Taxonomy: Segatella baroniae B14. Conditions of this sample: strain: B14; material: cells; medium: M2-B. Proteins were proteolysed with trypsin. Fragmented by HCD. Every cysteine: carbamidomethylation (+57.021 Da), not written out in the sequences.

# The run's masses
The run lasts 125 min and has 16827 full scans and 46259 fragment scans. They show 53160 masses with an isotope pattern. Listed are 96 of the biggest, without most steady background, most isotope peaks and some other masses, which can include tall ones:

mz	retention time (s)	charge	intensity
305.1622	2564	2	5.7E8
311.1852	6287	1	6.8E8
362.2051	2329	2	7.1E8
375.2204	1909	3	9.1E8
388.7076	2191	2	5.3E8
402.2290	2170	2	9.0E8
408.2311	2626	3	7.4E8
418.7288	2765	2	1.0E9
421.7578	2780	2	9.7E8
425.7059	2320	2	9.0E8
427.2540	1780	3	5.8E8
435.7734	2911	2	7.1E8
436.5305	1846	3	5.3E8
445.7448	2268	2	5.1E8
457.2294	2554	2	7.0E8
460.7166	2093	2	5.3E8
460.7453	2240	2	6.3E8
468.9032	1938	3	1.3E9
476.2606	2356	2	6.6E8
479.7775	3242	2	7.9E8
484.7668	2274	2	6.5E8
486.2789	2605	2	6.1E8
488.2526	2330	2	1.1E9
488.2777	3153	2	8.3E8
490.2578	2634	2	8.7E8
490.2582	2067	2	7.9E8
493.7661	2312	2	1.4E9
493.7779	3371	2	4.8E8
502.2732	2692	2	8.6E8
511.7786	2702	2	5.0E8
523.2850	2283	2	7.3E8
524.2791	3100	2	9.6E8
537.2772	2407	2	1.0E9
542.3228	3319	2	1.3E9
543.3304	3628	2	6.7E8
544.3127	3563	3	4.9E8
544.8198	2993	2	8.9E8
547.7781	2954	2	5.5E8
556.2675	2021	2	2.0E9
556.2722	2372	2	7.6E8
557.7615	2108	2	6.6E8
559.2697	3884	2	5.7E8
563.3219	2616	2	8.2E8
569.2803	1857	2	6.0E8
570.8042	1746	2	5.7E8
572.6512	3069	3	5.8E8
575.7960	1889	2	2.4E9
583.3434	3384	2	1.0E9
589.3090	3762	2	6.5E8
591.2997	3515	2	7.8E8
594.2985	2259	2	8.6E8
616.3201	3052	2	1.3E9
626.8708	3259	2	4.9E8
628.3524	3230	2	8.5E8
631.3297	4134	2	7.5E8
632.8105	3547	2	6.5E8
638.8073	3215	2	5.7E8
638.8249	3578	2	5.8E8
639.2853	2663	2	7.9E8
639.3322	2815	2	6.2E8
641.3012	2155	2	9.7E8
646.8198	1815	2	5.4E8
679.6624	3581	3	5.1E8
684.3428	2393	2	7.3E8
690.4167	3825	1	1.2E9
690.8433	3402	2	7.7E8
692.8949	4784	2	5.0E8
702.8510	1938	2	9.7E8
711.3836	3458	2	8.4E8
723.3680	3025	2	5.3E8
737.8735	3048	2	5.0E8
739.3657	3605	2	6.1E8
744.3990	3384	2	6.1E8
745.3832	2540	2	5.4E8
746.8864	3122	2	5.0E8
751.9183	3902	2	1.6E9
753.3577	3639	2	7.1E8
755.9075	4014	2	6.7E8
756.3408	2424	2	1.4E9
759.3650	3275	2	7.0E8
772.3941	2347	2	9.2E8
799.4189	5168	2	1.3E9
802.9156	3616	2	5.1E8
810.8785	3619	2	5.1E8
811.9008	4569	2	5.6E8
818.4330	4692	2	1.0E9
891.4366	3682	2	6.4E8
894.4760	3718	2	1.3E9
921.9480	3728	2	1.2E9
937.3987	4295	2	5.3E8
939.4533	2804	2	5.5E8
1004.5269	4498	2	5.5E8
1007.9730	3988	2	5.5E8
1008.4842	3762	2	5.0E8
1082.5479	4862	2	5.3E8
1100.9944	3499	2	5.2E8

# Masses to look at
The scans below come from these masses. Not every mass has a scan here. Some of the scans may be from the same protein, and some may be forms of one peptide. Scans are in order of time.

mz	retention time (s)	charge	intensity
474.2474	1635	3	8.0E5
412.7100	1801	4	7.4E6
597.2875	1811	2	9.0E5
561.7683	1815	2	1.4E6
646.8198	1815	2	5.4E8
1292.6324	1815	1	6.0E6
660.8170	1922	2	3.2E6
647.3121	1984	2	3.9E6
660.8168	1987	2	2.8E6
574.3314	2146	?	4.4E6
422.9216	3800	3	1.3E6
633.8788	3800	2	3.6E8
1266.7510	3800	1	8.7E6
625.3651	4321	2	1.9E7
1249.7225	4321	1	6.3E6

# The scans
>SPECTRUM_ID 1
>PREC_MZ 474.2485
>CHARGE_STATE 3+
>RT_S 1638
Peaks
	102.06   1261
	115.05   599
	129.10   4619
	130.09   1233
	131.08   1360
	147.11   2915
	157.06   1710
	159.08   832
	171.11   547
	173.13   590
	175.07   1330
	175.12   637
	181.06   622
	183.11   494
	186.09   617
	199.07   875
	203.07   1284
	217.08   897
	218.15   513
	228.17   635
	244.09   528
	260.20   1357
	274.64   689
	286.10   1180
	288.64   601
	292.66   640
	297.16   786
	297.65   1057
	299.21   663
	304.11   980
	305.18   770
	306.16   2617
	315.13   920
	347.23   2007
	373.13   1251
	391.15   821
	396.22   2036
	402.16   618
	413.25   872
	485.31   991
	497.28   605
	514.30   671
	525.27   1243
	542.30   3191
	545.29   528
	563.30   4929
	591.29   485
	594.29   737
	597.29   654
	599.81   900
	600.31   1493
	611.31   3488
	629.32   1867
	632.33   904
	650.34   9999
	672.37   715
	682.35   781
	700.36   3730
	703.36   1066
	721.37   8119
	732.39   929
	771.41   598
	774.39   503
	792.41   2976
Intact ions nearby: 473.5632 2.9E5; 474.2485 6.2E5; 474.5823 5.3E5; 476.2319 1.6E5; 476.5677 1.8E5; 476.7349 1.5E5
Annotated peaks: 102.06 -> imm E | 129.10 -> y1-H2O | 130.09 -> y1-NH3 | 131.08 -> internal SA-CO | 147.11 -> y1 | 157.06 -> internal SS-H2O | 159.08 -> internal SA | 171.11 -> internal VA | 175.07 -> internal SS | 186.09 -> internal AN | 199.07 -> internal ES-H2O | 217.08 -> internal ES | 228.17 -> b2 | 244.09 -> internal NE | 260.20 -> y2 | 286.10 -> internal SSE-H2O | 299.21 -> b3 | 304.11 -> internal SSE | 306.16 -> b6-H2O(2+) | 315.13 -> internal ANE | 347.23 -> y3 | 391.15 -> internal SSES | 396.22 -> b4-NH3 | 402.16 -> internal ANES | 413.25 -> b4 | 514.30 -> a5 | 525.27 -> b5-NH3 | 542.30 -> b5 | 545.29 -> y5-H2O | 563.30 -> y5 | 597.29 -> y12(2+) | 611.31 -> b6-H2O | 629.32 -> b6 | 632.33 -> y6-H2O | 650.34 -> y6 | 672.37 -> a7 | 682.35 -> b7-H2O | 700.36 -> b7 | 703.36 -> y7-H2O | 721.37 -> y7 | 771.41 -> b8 | 774.39 -> y8-H2O | 792.41 -> y8
Rank 1: KVANESAASSESIK (0.99)
Protein: Outer membrane protein beta-barrel domain-containing protein (PBR_2304, D8DU39, Segatella baroniae)

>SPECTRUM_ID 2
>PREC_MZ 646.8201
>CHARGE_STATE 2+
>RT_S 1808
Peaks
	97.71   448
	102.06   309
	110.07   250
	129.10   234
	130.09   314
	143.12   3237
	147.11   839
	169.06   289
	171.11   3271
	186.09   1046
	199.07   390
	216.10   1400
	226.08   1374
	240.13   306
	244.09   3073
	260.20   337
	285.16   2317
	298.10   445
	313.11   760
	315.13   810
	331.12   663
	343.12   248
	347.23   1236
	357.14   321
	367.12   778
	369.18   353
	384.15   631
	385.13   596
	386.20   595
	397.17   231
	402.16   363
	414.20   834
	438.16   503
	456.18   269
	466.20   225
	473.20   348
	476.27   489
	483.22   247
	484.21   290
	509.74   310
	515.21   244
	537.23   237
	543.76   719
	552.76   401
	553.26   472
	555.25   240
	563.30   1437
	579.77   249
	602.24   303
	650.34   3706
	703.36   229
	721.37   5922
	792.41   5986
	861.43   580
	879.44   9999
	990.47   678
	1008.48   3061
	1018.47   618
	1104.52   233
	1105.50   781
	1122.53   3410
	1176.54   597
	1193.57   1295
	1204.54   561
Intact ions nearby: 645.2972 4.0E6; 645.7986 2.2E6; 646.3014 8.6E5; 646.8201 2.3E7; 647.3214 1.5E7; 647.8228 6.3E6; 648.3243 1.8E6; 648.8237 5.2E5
Against scan 1, the neutral mass is about 128.10 Da lighter. Shared peaks include that scan's y1, y2, y3, y5, y6, y7 and y8. Moved by the same mass: that scan's b3 to 171.11 (b2 here), b4 to 285.16 (b3 here), b5 to 414.20 (b4 here).
Annotated peaks: 102.06 -> imm E | 129.10 -> y1-H2O | 130.09 -> y1-NH3 | 143.12 -> a2 | 147.11 -> y1 | 171.11 -> b2 | 186.09 -> internal AN | 216.10 -> internal NE-CO | 226.08 -> internal NE-H2O | 244.09 -> internal NE | 260.20 -> y2 | 285.16 -> b3 | 313.11 -> internal NES-H2O | 315.13 -> internal ANE | 331.12 -> internal NES | 347.23 -> y3 | 386.20 -> a4 | 397.17 -> b4-NH3 | 402.16 -> internal ANES | 414.20 -> b4 | 476.27 -> y4 | 483.22 -> b5-H2O | 484.21 -> b5-NH3 | 552.76 -> y11-H2O(2+) | 553.26 -> y11-H2O(2+) isotope | 555.25 -> b6-NH3 | 563.30 -> y5 | 650.34 -> y6 | 703.36 -> y7-H2O | 721.37 -> y7 | 792.41 -> y8 | 861.43 -> y9-H2O | 879.44 -> y9 | 990.47 -> y10-H2O | 1008.48 -> y10 | 1104.52 -> y11-H2O | 1105.50 -> y11-NH3 | 1122.53 -> y11 | 1176.54 -> y12-NH3 | 1193.57 -> y12
Rank 1: VANESAASSESIK (0.99)
Protein: Outer membrane protein beta-barrel domain-containing protein (PBR_2304, D8DU39, Segatella baroniae)

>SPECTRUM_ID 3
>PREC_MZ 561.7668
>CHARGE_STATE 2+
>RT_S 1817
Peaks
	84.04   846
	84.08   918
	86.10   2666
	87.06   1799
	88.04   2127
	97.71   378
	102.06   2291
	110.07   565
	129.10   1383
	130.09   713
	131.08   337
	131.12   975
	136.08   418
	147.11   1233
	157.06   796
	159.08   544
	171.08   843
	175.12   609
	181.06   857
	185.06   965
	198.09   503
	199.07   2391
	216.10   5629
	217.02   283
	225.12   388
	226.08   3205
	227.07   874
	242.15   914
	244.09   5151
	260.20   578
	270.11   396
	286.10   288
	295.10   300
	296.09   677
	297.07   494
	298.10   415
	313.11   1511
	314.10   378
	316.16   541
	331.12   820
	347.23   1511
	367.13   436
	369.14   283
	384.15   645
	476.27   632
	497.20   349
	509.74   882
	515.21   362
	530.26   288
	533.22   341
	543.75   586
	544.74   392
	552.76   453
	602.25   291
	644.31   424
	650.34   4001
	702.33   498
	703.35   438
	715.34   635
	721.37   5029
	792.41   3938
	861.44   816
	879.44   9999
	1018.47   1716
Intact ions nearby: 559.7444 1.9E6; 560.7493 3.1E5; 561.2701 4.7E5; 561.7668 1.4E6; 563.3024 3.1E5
Relative to scan 2, the neutral mass is about 170.11 Da lighter. The two peak together, so the shorter may have broken off the longer in the ion source. The peaks in common include scan 2's y1, y2, y3, y4, y6, y7, y8 and y9. Moved by the same mass: that scan's b4 to 244.09 (b2 here).
Annotated peaks: 84.04 -> imm E-H2O | 84.08 -> imm K-NH3 | 86.10 -> imm L/I | 87.06 -> a1 | 102.06 -> imm E | 129.10 -> y1-H2O | 130.09 -> y1-NH3 | 131.08 -> internal SA-CO | 147.11 -> y1 | 159.08 -> internal SA | 216.10 -> a2 | 226.08 -> b2-H2O | 227.07 -> b2-NH3 | 244.09 -> b2 | 260.20 -> y2 | 313.11 -> b3-H2O | 314.10 -> b3-NH3 | 331.12 -> b3 | 347.23 -> y3 | 384.15 -> b4-H2O | 476.27 -> y4 | 552.76 -> precursor-H2O(2+) | 650.34 -> y6 | 721.37 -> y7 | 792.41 -> y8 | 861.44 -> y9-H2O | 879.44 -> y9
Rank 1: NESAASSESIK (0.99)
Protein: Outer membrane protein beta-barrel domain-containing protein (PBR_2304, D8DU39, Segatella baroniae)

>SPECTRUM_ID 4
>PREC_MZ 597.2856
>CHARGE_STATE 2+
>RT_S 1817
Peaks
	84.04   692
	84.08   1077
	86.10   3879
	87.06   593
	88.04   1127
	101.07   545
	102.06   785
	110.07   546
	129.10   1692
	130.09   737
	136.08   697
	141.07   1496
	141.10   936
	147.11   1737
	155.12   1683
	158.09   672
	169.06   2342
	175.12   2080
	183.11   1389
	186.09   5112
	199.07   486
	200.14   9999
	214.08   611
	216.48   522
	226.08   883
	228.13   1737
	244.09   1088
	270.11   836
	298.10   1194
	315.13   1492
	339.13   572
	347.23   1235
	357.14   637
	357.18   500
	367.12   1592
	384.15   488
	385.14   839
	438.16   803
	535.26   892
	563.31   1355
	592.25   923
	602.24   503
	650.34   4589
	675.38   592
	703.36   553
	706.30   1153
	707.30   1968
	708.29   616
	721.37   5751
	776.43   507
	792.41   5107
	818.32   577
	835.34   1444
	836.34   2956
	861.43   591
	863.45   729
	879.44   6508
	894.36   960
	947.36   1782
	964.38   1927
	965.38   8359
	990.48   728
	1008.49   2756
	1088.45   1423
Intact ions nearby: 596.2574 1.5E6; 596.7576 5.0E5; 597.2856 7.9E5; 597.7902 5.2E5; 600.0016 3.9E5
Relative to scan 3, the neutral mass is about 71.04 Da heavier. Shared peaks include that scan's y1, y3, y6, y7, y8 and y9. Shifted by that mass: scan 3's b2 to 315.13 (b3 here).
Annotated peaks: 84.04 -> imm E-H2O | 84.08 -> imm K-NH3 | 86.10 -> imm L/I | 87.06 -> imm N | 102.06 -> imm E | 129.10 -> y1-H2O | 130.09 -> y1-NH3 | 147.11 -> y1 | 158.09 -> a2 | 169.06 -> b2-NH3 | 186.09 -> b2 | 226.08 -> internal NE-H2O | 244.09 -> internal NE | 298.10 -> b3-NH3 | 315.13 -> b3 | 347.23 -> y3 | 384.15 -> b4-H2O | 385.14 -> b4-NH3 | 563.31 -> y5 | 650.34 -> y6 | 703.36 -> y7-H2O | 721.37 -> y7 | 792.41 -> y8 | 861.43 -> y9-H2O | 879.44 -> y9 | 990.48 -> y10-H2O | 1008.49 -> y10
Rank 1: ANESAASSESIK (0.99)
Protein: Outer membrane protein beta-barrel domain-containing protein (PBR_2304, D8DU39, Segatella baroniae)

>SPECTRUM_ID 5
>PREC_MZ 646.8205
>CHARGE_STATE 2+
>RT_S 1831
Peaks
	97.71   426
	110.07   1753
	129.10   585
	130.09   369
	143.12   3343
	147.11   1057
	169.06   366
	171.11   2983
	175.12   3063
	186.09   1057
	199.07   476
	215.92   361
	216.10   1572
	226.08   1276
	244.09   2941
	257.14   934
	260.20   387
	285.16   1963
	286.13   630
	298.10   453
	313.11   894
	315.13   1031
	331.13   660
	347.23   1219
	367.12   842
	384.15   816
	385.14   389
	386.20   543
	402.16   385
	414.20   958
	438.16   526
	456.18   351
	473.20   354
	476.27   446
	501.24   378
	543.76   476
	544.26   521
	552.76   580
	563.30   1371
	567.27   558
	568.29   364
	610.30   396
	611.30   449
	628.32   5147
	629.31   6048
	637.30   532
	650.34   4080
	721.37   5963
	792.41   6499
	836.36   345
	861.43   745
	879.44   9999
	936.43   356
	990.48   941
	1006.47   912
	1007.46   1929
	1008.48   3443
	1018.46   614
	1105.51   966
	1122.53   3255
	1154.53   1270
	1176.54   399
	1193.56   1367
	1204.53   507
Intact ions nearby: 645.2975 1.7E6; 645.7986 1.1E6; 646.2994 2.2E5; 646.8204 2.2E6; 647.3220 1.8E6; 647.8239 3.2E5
Same precursor as scan 2 and at about the same time. Recurring here: scan 2's y5, y6, y7, y8, y9, y10, y11 and y12.
Annotated peaks: 129.10 -> y1-H2O | 130.09 -> y1-NH3 | 143.12 -> a2 | 147.11 -> y1 | 171.11 -> b2 | 186.09 -> internal AN | 216.10 -> internal NE-CO | 226.08 -> internal NE-H2O | 244.09 -> internal NE | 260.20 -> y2 | 313.11 -> internal NES-H2O | 315.13 -> internal ANE | 331.13 -> internal NES | 347.23 -> y3 | 386.20 -> a4 | 402.16 -> internal ANES | 414.20 -> b4 | 476.27 -> y4 | 552.76 -> y11-H2O(2+) | 563.30 -> y5 | 650.34 -> y6 | 721.37 -> y7 | 792.41 -> y8 | 861.43 -> y9-H2O | 879.44 -> y9 | 990.48 -> y10-H2O | 1008.48 -> y10 | 1105.51 -> y11-NH3 | 1122.53 -> y11 | 1176.54 -> y12-NH3 | 1193.56 -> y12
Rank 1: VANESAASSESIK (0.99)
Protein: Outer membrane protein beta-barrel domain-containing protein (PBR_2304, D8DU39, Segatella baroniae)

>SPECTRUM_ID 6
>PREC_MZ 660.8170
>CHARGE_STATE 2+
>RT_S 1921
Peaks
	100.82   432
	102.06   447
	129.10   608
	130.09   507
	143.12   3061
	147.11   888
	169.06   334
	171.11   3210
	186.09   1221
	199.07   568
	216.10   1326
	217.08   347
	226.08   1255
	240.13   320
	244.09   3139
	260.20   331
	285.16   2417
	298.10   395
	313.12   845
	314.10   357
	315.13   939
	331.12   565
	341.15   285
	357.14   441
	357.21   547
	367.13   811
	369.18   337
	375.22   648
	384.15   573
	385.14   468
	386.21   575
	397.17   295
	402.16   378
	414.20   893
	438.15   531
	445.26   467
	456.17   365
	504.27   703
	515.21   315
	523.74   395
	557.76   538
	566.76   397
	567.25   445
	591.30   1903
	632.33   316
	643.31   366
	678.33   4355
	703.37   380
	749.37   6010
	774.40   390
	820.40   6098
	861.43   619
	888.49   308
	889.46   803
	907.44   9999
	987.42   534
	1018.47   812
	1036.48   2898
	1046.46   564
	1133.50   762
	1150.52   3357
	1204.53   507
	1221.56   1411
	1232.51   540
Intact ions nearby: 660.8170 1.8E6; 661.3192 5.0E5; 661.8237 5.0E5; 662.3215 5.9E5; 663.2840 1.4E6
Against scan 5, this peptide measures about 27.99 Da heavier. Recurring here: that scan's b2, b4, y1 and y2. Shifted by that mass: scan 5's y3 to 375.22, y4 to 504.27, y5 to 591.30, y6 to 678.33, y7 to 749.37.
Annotated peaks: 102.06 -> imm E | 129.10 -> y1-H2O | 130.09 -> y1-NH3 | 143.12 -> a2 | 147.11 -> y1 | 171.11 -> b2 | 186.09 -> internal AN | 199.07 -> internal ES-H2O | 216.10 -> internal NE-CO | 217.08 -> internal ES | 226.08 -> internal NE-H2O | 244.09 -> internal NE | 260.20 -> y2 | 285.16 -> b3 | 313.12 -> internal NES-H2O | 315.13 -> internal ANE | 331.12 -> internal NES | 357.21 -> y3-H2O | 375.22 -> y3 | 386.21 -> a4 | 397.17 -> b4-NH3 | 402.16 -> internal ANES | 414.20 -> b4 | 504.27 -> y4 | 566.76 -> y11-H2O(2+) | 567.25 -> y11-NH3(2+) | 591.30 -> y5 | 643.31 -> b7 | 678.33 -> y6 | 749.37 -> y7 | 820.40 -> y8 | 907.44 -> y9 | 1018.47 -> y10-H2O | 1036.48 -> y10 | 1133.50 -> y11-NH3 | 1150.52 -> y11 | 1204.53 -> y12-NH3 | 1221.56 -> y12
Rank 1: VANESAASSES(+27.99)IK (0.90)
Protein: Outer membrane protein beta-barrel domain-containing protein (PBR_2304, D8DU39, Segatella baroniae)

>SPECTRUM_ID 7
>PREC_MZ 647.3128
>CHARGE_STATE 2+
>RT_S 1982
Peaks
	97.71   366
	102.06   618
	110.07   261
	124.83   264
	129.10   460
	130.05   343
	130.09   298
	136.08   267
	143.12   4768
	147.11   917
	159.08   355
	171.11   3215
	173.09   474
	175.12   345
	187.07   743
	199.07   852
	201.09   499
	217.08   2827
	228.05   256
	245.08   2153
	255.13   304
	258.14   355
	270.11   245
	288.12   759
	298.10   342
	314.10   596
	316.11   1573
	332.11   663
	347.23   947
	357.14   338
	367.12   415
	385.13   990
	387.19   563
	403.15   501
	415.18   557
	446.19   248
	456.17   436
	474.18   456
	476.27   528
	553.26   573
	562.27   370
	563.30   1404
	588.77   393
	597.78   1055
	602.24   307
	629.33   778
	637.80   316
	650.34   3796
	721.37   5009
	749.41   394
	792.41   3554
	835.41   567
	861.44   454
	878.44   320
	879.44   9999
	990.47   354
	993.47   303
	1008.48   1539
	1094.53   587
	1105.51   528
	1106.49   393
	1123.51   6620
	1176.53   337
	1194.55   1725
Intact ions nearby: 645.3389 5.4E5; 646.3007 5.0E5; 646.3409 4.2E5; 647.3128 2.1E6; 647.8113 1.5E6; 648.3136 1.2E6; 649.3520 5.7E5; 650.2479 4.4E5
Against scan 5, this peptide measures about 0.98 Da heavier. Recurring here: that scan's y3, y4, y5, y6, y7, y8, y9 and y10. Shifted by that mass: that scan's b4 to 415.18, y11 to 1123.51, y12 to 1194.55.
Annotated peaks: 102.06 -> imm E | 129.10 -> y1-H2O | 130.09 -> y1-NH3 | 143.12 -> a2 | 147.11 -> y1 | 159.08 -> internal SA | 171.11 -> b2 | 187.07 -> internal AN(+0.98) | 199.07 -> internal ES-H2O | 217.08 -> internal ES | 245.08 -> internal N(+0.98)E | 258.14 -> a3 | 270.11 -> internal ESA-H2O | 288.12 -> internal ESA | 298.10 -> internal AN(+0.98)E-H2O | 314.10 -> internal N(+0.98)ES-H2O | 316.11 -> internal AN(+0.98)E | 332.11 -> internal N(+0.98)ES | 347.23 -> y3 | 387.19 -> a4 | 403.15 -> internal AN(+0.98)ES | 415.18 -> b4 | 476.27 -> y4 | 553.26 -> y11-H2O(2+) | 562.27 -> y11(2+) | 563.30 -> y5 | 588.77 -> y12-H2O(2+) | 597.78 -> y12(2+) | 650.34 -> y6 | 721.37 -> y7 | 792.41 -> y8 | 861.44 -> y9-H2O | 879.44 -> y9 | 990.47 -> y10-H2O | 1008.48 -> y10 | 1105.51 -> y11-H2O | 1106.49 -> y11-NH3 | 1123.51 -> y11 | 1176.53 -> y12-H2O | 1194.55 -> y12
Rank 1: VAN(+0.98)ESAASSESIK (0.99)
Protein: Outer membrane protein beta-barrel domain-containing protein (PBR_2304, D8DU39, Segatella baroniae)

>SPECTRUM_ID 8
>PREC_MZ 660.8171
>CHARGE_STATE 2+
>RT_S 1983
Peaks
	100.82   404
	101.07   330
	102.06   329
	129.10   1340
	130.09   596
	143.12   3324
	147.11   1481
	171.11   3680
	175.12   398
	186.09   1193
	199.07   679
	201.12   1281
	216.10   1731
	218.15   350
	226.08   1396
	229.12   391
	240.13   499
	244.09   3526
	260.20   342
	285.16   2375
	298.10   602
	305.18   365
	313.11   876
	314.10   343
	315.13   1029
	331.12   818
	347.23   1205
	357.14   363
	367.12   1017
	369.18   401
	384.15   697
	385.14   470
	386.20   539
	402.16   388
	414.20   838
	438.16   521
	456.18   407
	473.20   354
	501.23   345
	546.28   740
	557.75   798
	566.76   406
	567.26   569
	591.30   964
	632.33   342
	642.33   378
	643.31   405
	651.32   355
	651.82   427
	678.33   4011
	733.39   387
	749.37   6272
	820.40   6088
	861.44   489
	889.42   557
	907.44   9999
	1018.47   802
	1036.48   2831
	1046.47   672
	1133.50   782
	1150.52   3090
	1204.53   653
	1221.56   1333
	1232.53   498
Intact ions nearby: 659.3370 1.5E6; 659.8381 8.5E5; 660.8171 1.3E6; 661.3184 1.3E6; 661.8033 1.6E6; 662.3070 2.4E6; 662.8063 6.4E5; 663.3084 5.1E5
The same precursor as scan 6. A modification may sit on another residue here, which would move the fragments between the two sites. Shared peaks include scan 6's y5, y6, y7, y8, y9, y10, y11 and y12.
Annotated peaks: 102.06 -> imm E | 129.10 -> y1-H2O | 130.09 -> y1-NH3 | 143.12 -> a2 | 147.11 -> y1 | 171.11 -> b2 | 186.09 -> internal AN | 201.12 -> internal SI | 216.10 -> internal NE-CO | 226.08 -> internal NE-H2O | 244.09 -> internal NE | 260.20 -> y2 | 285.16 -> b3 | 313.11 -> internal NES-H2O | 315.13 -> internal ANE | 331.12 -> internal NES | 347.23 -> y3 | 386.20 -> a4 | 402.16 -> internal ANES | 414.20 -> b4 | 501.23 -> b5 | 566.76 -> y11-H2O(2+) | 567.26 -> y11-H2O(2+) isotope | 591.30 -> y5 | 643.31 -> b7 | 651.82 -> precursor-H2O(2+) | 678.33 -> y6 | 749.37 -> y7 | 820.40 -> y8 | 889.42 -> y9-H2O | 907.44 -> y9 | 1018.47 -> y10-H2O | 1036.48 -> y10 | 1133.50 -> y11-NH3 | 1150.52 -> y11 | 1204.53 -> y12-NH3 | 1221.56 -> y12
Rank 1: VANESAASS(+27.99)ESIK (0.85); alternatively another sequence or form (0.15)
Protein: Outer membrane protein beta-barrel domain-containing protein (PBR_2304, D8DU39, Segatella baroniae)

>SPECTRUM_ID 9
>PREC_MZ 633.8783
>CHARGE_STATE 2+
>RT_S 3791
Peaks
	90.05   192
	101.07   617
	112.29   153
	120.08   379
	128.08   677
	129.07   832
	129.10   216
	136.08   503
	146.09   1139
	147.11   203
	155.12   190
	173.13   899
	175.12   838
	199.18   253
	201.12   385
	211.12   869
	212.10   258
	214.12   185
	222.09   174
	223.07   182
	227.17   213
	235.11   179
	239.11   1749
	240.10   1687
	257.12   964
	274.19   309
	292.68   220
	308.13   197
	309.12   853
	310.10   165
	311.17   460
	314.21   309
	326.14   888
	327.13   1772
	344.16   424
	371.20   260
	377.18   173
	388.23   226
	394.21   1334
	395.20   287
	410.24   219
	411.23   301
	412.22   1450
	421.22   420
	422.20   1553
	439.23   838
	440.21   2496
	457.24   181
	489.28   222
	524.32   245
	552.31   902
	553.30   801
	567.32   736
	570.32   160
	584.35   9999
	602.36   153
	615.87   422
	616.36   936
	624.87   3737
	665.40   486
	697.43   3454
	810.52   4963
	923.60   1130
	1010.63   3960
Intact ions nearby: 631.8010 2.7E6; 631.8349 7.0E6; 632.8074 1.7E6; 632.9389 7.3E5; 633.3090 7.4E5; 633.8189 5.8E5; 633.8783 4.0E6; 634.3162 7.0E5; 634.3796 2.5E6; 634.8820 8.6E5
Annotated peaks: 101.07 -> a1 | 173.13 -> internal SI-CO | 175.12 -> y1 | 199.18 -> internal IL-CO | 201.12 -> internal SI | 214.12 -> internal VN | 227.17 -> internal IL | 239.11 -> b2-H2O | 240.10 -> b2-NH3 | 257.12 -> b2 | 274.19 -> y2 | 292.68 -> y5(2+) | 311.17 -> internal PVN | 314.21 -> internal SIL | 326.14 -> b3-H2O | 327.13 -> b3-NH3 | 344.16 -> b3 | 371.20 -> y3-NH3 | 388.23 -> y3 | 410.24 -> internal PVNV | 439.23 -> b4-H2O | 440.21 -> b4-NH3 | 457.24 -> b4 | 552.31 -> b5-H2O | 553.30 -> b5-NH3 | 567.32 -> y5-NH3 | 570.32 -> b5 | 584.35 -> y5 | 624.87 -> precursor-H2O(2+) | 665.40 -> b6-H2O | 697.43 -> y6 | 810.52 -> y7 | 923.60 -> y8 | 1010.63 -> y9
Rank 1: QQSILIPVNVR (0.99)
Protein: Outer membrane protein beta-barrel domain-containing protein (PBR_2304, D8DU39, Segatella baroniae)

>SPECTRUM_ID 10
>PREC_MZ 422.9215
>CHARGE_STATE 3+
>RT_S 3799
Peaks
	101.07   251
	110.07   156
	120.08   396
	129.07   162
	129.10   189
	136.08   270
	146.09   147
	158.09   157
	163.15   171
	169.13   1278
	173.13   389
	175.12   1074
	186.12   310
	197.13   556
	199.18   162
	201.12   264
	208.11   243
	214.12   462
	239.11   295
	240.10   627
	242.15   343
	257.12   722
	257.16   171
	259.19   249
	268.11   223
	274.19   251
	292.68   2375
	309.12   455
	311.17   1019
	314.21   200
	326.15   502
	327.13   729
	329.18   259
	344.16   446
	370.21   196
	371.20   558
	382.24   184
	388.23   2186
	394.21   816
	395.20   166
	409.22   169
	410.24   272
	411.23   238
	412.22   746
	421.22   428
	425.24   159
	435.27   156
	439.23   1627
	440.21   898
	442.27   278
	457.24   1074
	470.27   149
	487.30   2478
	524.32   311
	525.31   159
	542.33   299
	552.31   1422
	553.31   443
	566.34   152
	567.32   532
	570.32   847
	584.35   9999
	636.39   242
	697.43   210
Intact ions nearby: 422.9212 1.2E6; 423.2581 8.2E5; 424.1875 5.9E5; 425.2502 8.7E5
Same neutral mass as scan 9, at another charge and at about the same time. The peaks in common include scan 9's b4, b5, y1, y2, y3, y5, y5(2+) and y6.
Annotated peaks: 101.07 -> a1 | 158.09 -> y1-NH3 | 169.13 -> internal PV-CO | 173.13 -> internal SI-CO | 175.12 -> y1 | 186.12 -> internal VN-CO | 197.13 -> internal PV | 201.12 -> internal SI | 214.12 -> internal VN | 239.11 -> b2-H2O | 240.10 -> b2-NH3 | 257.12 -> b2 | 257.16 -> y2-NH3 | 274.19 -> y2 | 292.68 -> y5(2+) | 311.17 -> internal PVN | 314.21 -> internal SIL | 326.15 -> b3-H2O | 327.13 -> b3-NH3 | 329.18 -> internal QSI | 344.16 -> b3 | 371.20 -> y3-NH3 | 388.23 -> y3 | 410.24 -> internal PVNV | 439.23 -> b4-H2O | 440.21 -> b4-NH3 | 442.27 -> internal QSIL | 457.24 -> b4 | 470.27 -> y4-NH3 | 487.30 -> y4 | 542.33 -> a5 | 552.31 -> b5-H2O | 567.32 -> y5-NH3 | 570.32 -> b5 | 584.35 -> y5 | 697.43 -> y6
Rank 1: QQSILIPVNVR (0.99)
Protein: Outer membrane protein beta-barrel domain-containing protein (PBR_2304, D8DU39, Segatella baroniae)

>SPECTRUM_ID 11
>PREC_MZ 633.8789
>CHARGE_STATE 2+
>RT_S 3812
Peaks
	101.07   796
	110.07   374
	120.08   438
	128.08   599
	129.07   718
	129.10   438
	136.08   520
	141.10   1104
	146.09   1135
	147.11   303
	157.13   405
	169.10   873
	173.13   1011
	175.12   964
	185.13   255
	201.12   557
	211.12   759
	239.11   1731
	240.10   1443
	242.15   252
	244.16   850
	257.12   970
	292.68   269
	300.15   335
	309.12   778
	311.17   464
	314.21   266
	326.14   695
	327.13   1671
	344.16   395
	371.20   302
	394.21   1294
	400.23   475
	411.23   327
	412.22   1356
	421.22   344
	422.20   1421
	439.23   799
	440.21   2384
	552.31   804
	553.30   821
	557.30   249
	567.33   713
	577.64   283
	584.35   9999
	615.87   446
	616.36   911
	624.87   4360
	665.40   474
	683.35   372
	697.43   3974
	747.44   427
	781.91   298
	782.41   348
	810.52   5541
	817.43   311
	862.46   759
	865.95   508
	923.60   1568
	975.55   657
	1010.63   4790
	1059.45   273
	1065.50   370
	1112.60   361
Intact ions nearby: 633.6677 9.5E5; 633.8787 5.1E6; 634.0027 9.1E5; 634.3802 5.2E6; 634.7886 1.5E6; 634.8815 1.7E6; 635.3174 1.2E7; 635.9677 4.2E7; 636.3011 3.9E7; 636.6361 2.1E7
The same neutral mass as scan 10, at another charge and at about the same time. The peaks in common include that scan's b2, b3, y1, y5, y5(2+) and y6.
Annotated peaks: 101.07 -> a1 | 173.13 -> internal SI-CO | 175.12 -> y1 | 201.12 -> internal SI | 239.11 -> b2-H2O | 240.10 -> b2-NH3 | 257.12 -> b2 | 292.68 -> y5(2+) | 311.17 -> internal PVN | 314.21 -> internal SIL | 326.14 -> b3-H2O | 327.13 -> b3-NH3 | 344.16 -> b3 | 371.20 -> y3-NH3 | 439.23 -> b4-H2O | 440.21 -> b4-NH3 | 552.31 -> b5-H2O | 553.30 -> b5-NH3 | 567.33 -> y5-NH3 | 584.35 -> y5 | 624.87 -> precursor-H2O(2+) | 665.40 -> b6-H2O | 697.43 -> y6 | 810.52 -> y7 | 923.60 -> y8 | 1010.63 -> y9
Rank 1: QQSILIPVNVR (0.99)
Protein: Outer membrane protein beta-barrel domain-containing protein (PBR_2304, D8DU39, Segatella baroniae)

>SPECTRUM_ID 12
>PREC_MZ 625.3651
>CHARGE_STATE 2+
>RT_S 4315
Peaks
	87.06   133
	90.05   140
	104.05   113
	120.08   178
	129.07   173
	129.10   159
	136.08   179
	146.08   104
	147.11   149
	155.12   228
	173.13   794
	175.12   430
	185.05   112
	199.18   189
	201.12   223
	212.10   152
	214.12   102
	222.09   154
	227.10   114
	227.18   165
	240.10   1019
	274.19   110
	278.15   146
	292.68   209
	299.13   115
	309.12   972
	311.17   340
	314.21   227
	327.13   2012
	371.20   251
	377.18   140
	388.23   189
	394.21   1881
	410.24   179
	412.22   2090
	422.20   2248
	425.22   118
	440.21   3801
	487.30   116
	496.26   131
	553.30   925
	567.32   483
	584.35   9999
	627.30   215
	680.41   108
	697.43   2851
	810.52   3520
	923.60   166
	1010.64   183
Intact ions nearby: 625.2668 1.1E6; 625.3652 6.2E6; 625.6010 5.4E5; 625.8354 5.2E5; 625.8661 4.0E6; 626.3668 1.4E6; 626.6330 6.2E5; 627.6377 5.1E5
Compared with scan 9, this peptide measures about 17.03 Da lighter. The peaks in common include that scan's y1, y2, y3, y5, y5(2+), y6, y7 and y8. Shifted by that mass: scan 9's b2 to 240.10, b3 to 327.13, b4 to 440.21, b5 to 553.30.
Annotated peaks: 87.06 -> imm N | 173.13 -> internal SI-CO | 175.12 -> y1 | 199.18 -> internal IL-CO | 201.12 -> internal SI | 212.10 -> a2 | 214.12 -> internal VN | 222.09 -> b2-H2O | 227.18 -> internal IL | 240.10 -> b2 | 274.19 -> y2 | 292.68 -> y5(2+) | 299.13 -> a3 | 309.12 -> b3-H2O | 311.17 -> internal PVN | 314.21 -> internal SIL | 327.13 -> b3 | 371.20 -> y3-NH3 | 388.23 -> y3 | 410.24 -> internal PVNV | 412.22 -> a4 | 422.20 -> b4-H2O | 440.21 -> b4 | 487.30 -> y4 | 553.30 -> b5 | 567.32 -> y5-NH3 | 584.35 -> y5 | 680.41 -> y6-NH3 | 697.43 -> y6 | 810.52 -> y7 | 923.60 -> y8
Rank 1: (-17.03)-QQSILIPVNVR (0.99)
Protein: Outer membrane protein beta-barrel domain-containing protein (PBR_2304, D8DU39, Segatella baroniae)

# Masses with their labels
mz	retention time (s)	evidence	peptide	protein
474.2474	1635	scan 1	KVANESAASSESIK	Outer membrane protein beta-barrel domain-containing protein (D8DU39)
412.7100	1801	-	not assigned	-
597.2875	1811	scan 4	ANESAASSESIK	Outer membrane protein beta-barrel domain-containing protein (D8DU39)
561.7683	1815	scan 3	NESAASSESIK	Outer membrane protein beta-barrel domain-containing protein (D8DU39)
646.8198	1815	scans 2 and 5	VANESAASSESIK	Outer membrane protein beta-barrel domain-containing protein (D8DU39)
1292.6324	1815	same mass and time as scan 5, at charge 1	VANESAASSESIK	Outer membrane protein beta-barrel domain-containing protein (D8DU39)
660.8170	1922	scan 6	VANESAASSES(+27.99)IK	Outer membrane protein beta-barrel domain-containing protein (D8DU39)
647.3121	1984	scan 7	VAN(+0.98)ESAASSESIK	Outer membrane protein beta-barrel domain-containing protein (D8DU39)
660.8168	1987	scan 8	VANESAASS(+27.99)ESIK	Outer membrane protein beta-barrel domain-containing protein (D8DU39)
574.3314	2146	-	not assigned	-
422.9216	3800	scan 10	QQSILIPVNVR	Outer membrane protein beta-barrel domain-containing protein (D8DU39)
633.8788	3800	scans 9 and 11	QQSILIPVNVR	Outer membrane protein beta-barrel domain-containing protein (D8DU39)
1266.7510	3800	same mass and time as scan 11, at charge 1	QQSILIPVNVR	Outer membrane protein beta-barrel domain-containing protein (D8DU39)
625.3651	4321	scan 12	(-17.03)-QQSILIPVNVR	Outer membrane protein beta-barrel domain-containing protein (D8DU39)
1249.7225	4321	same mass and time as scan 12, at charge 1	(-17.03)-QQSILIPVNVR	Outer membrane protein beta-barrel domain-containing protein (D8DU39)

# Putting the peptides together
- Scans 1, 2, 3, 4, 5, 6, 7, 8, 9, 10, 11 and 12: 5 peptides of Outer membrane protein beta-barrel domain-containing protein (PBR_2304, D8DU39, Segatella baroniae). These scans cover residues 81-105 of its 206 residues.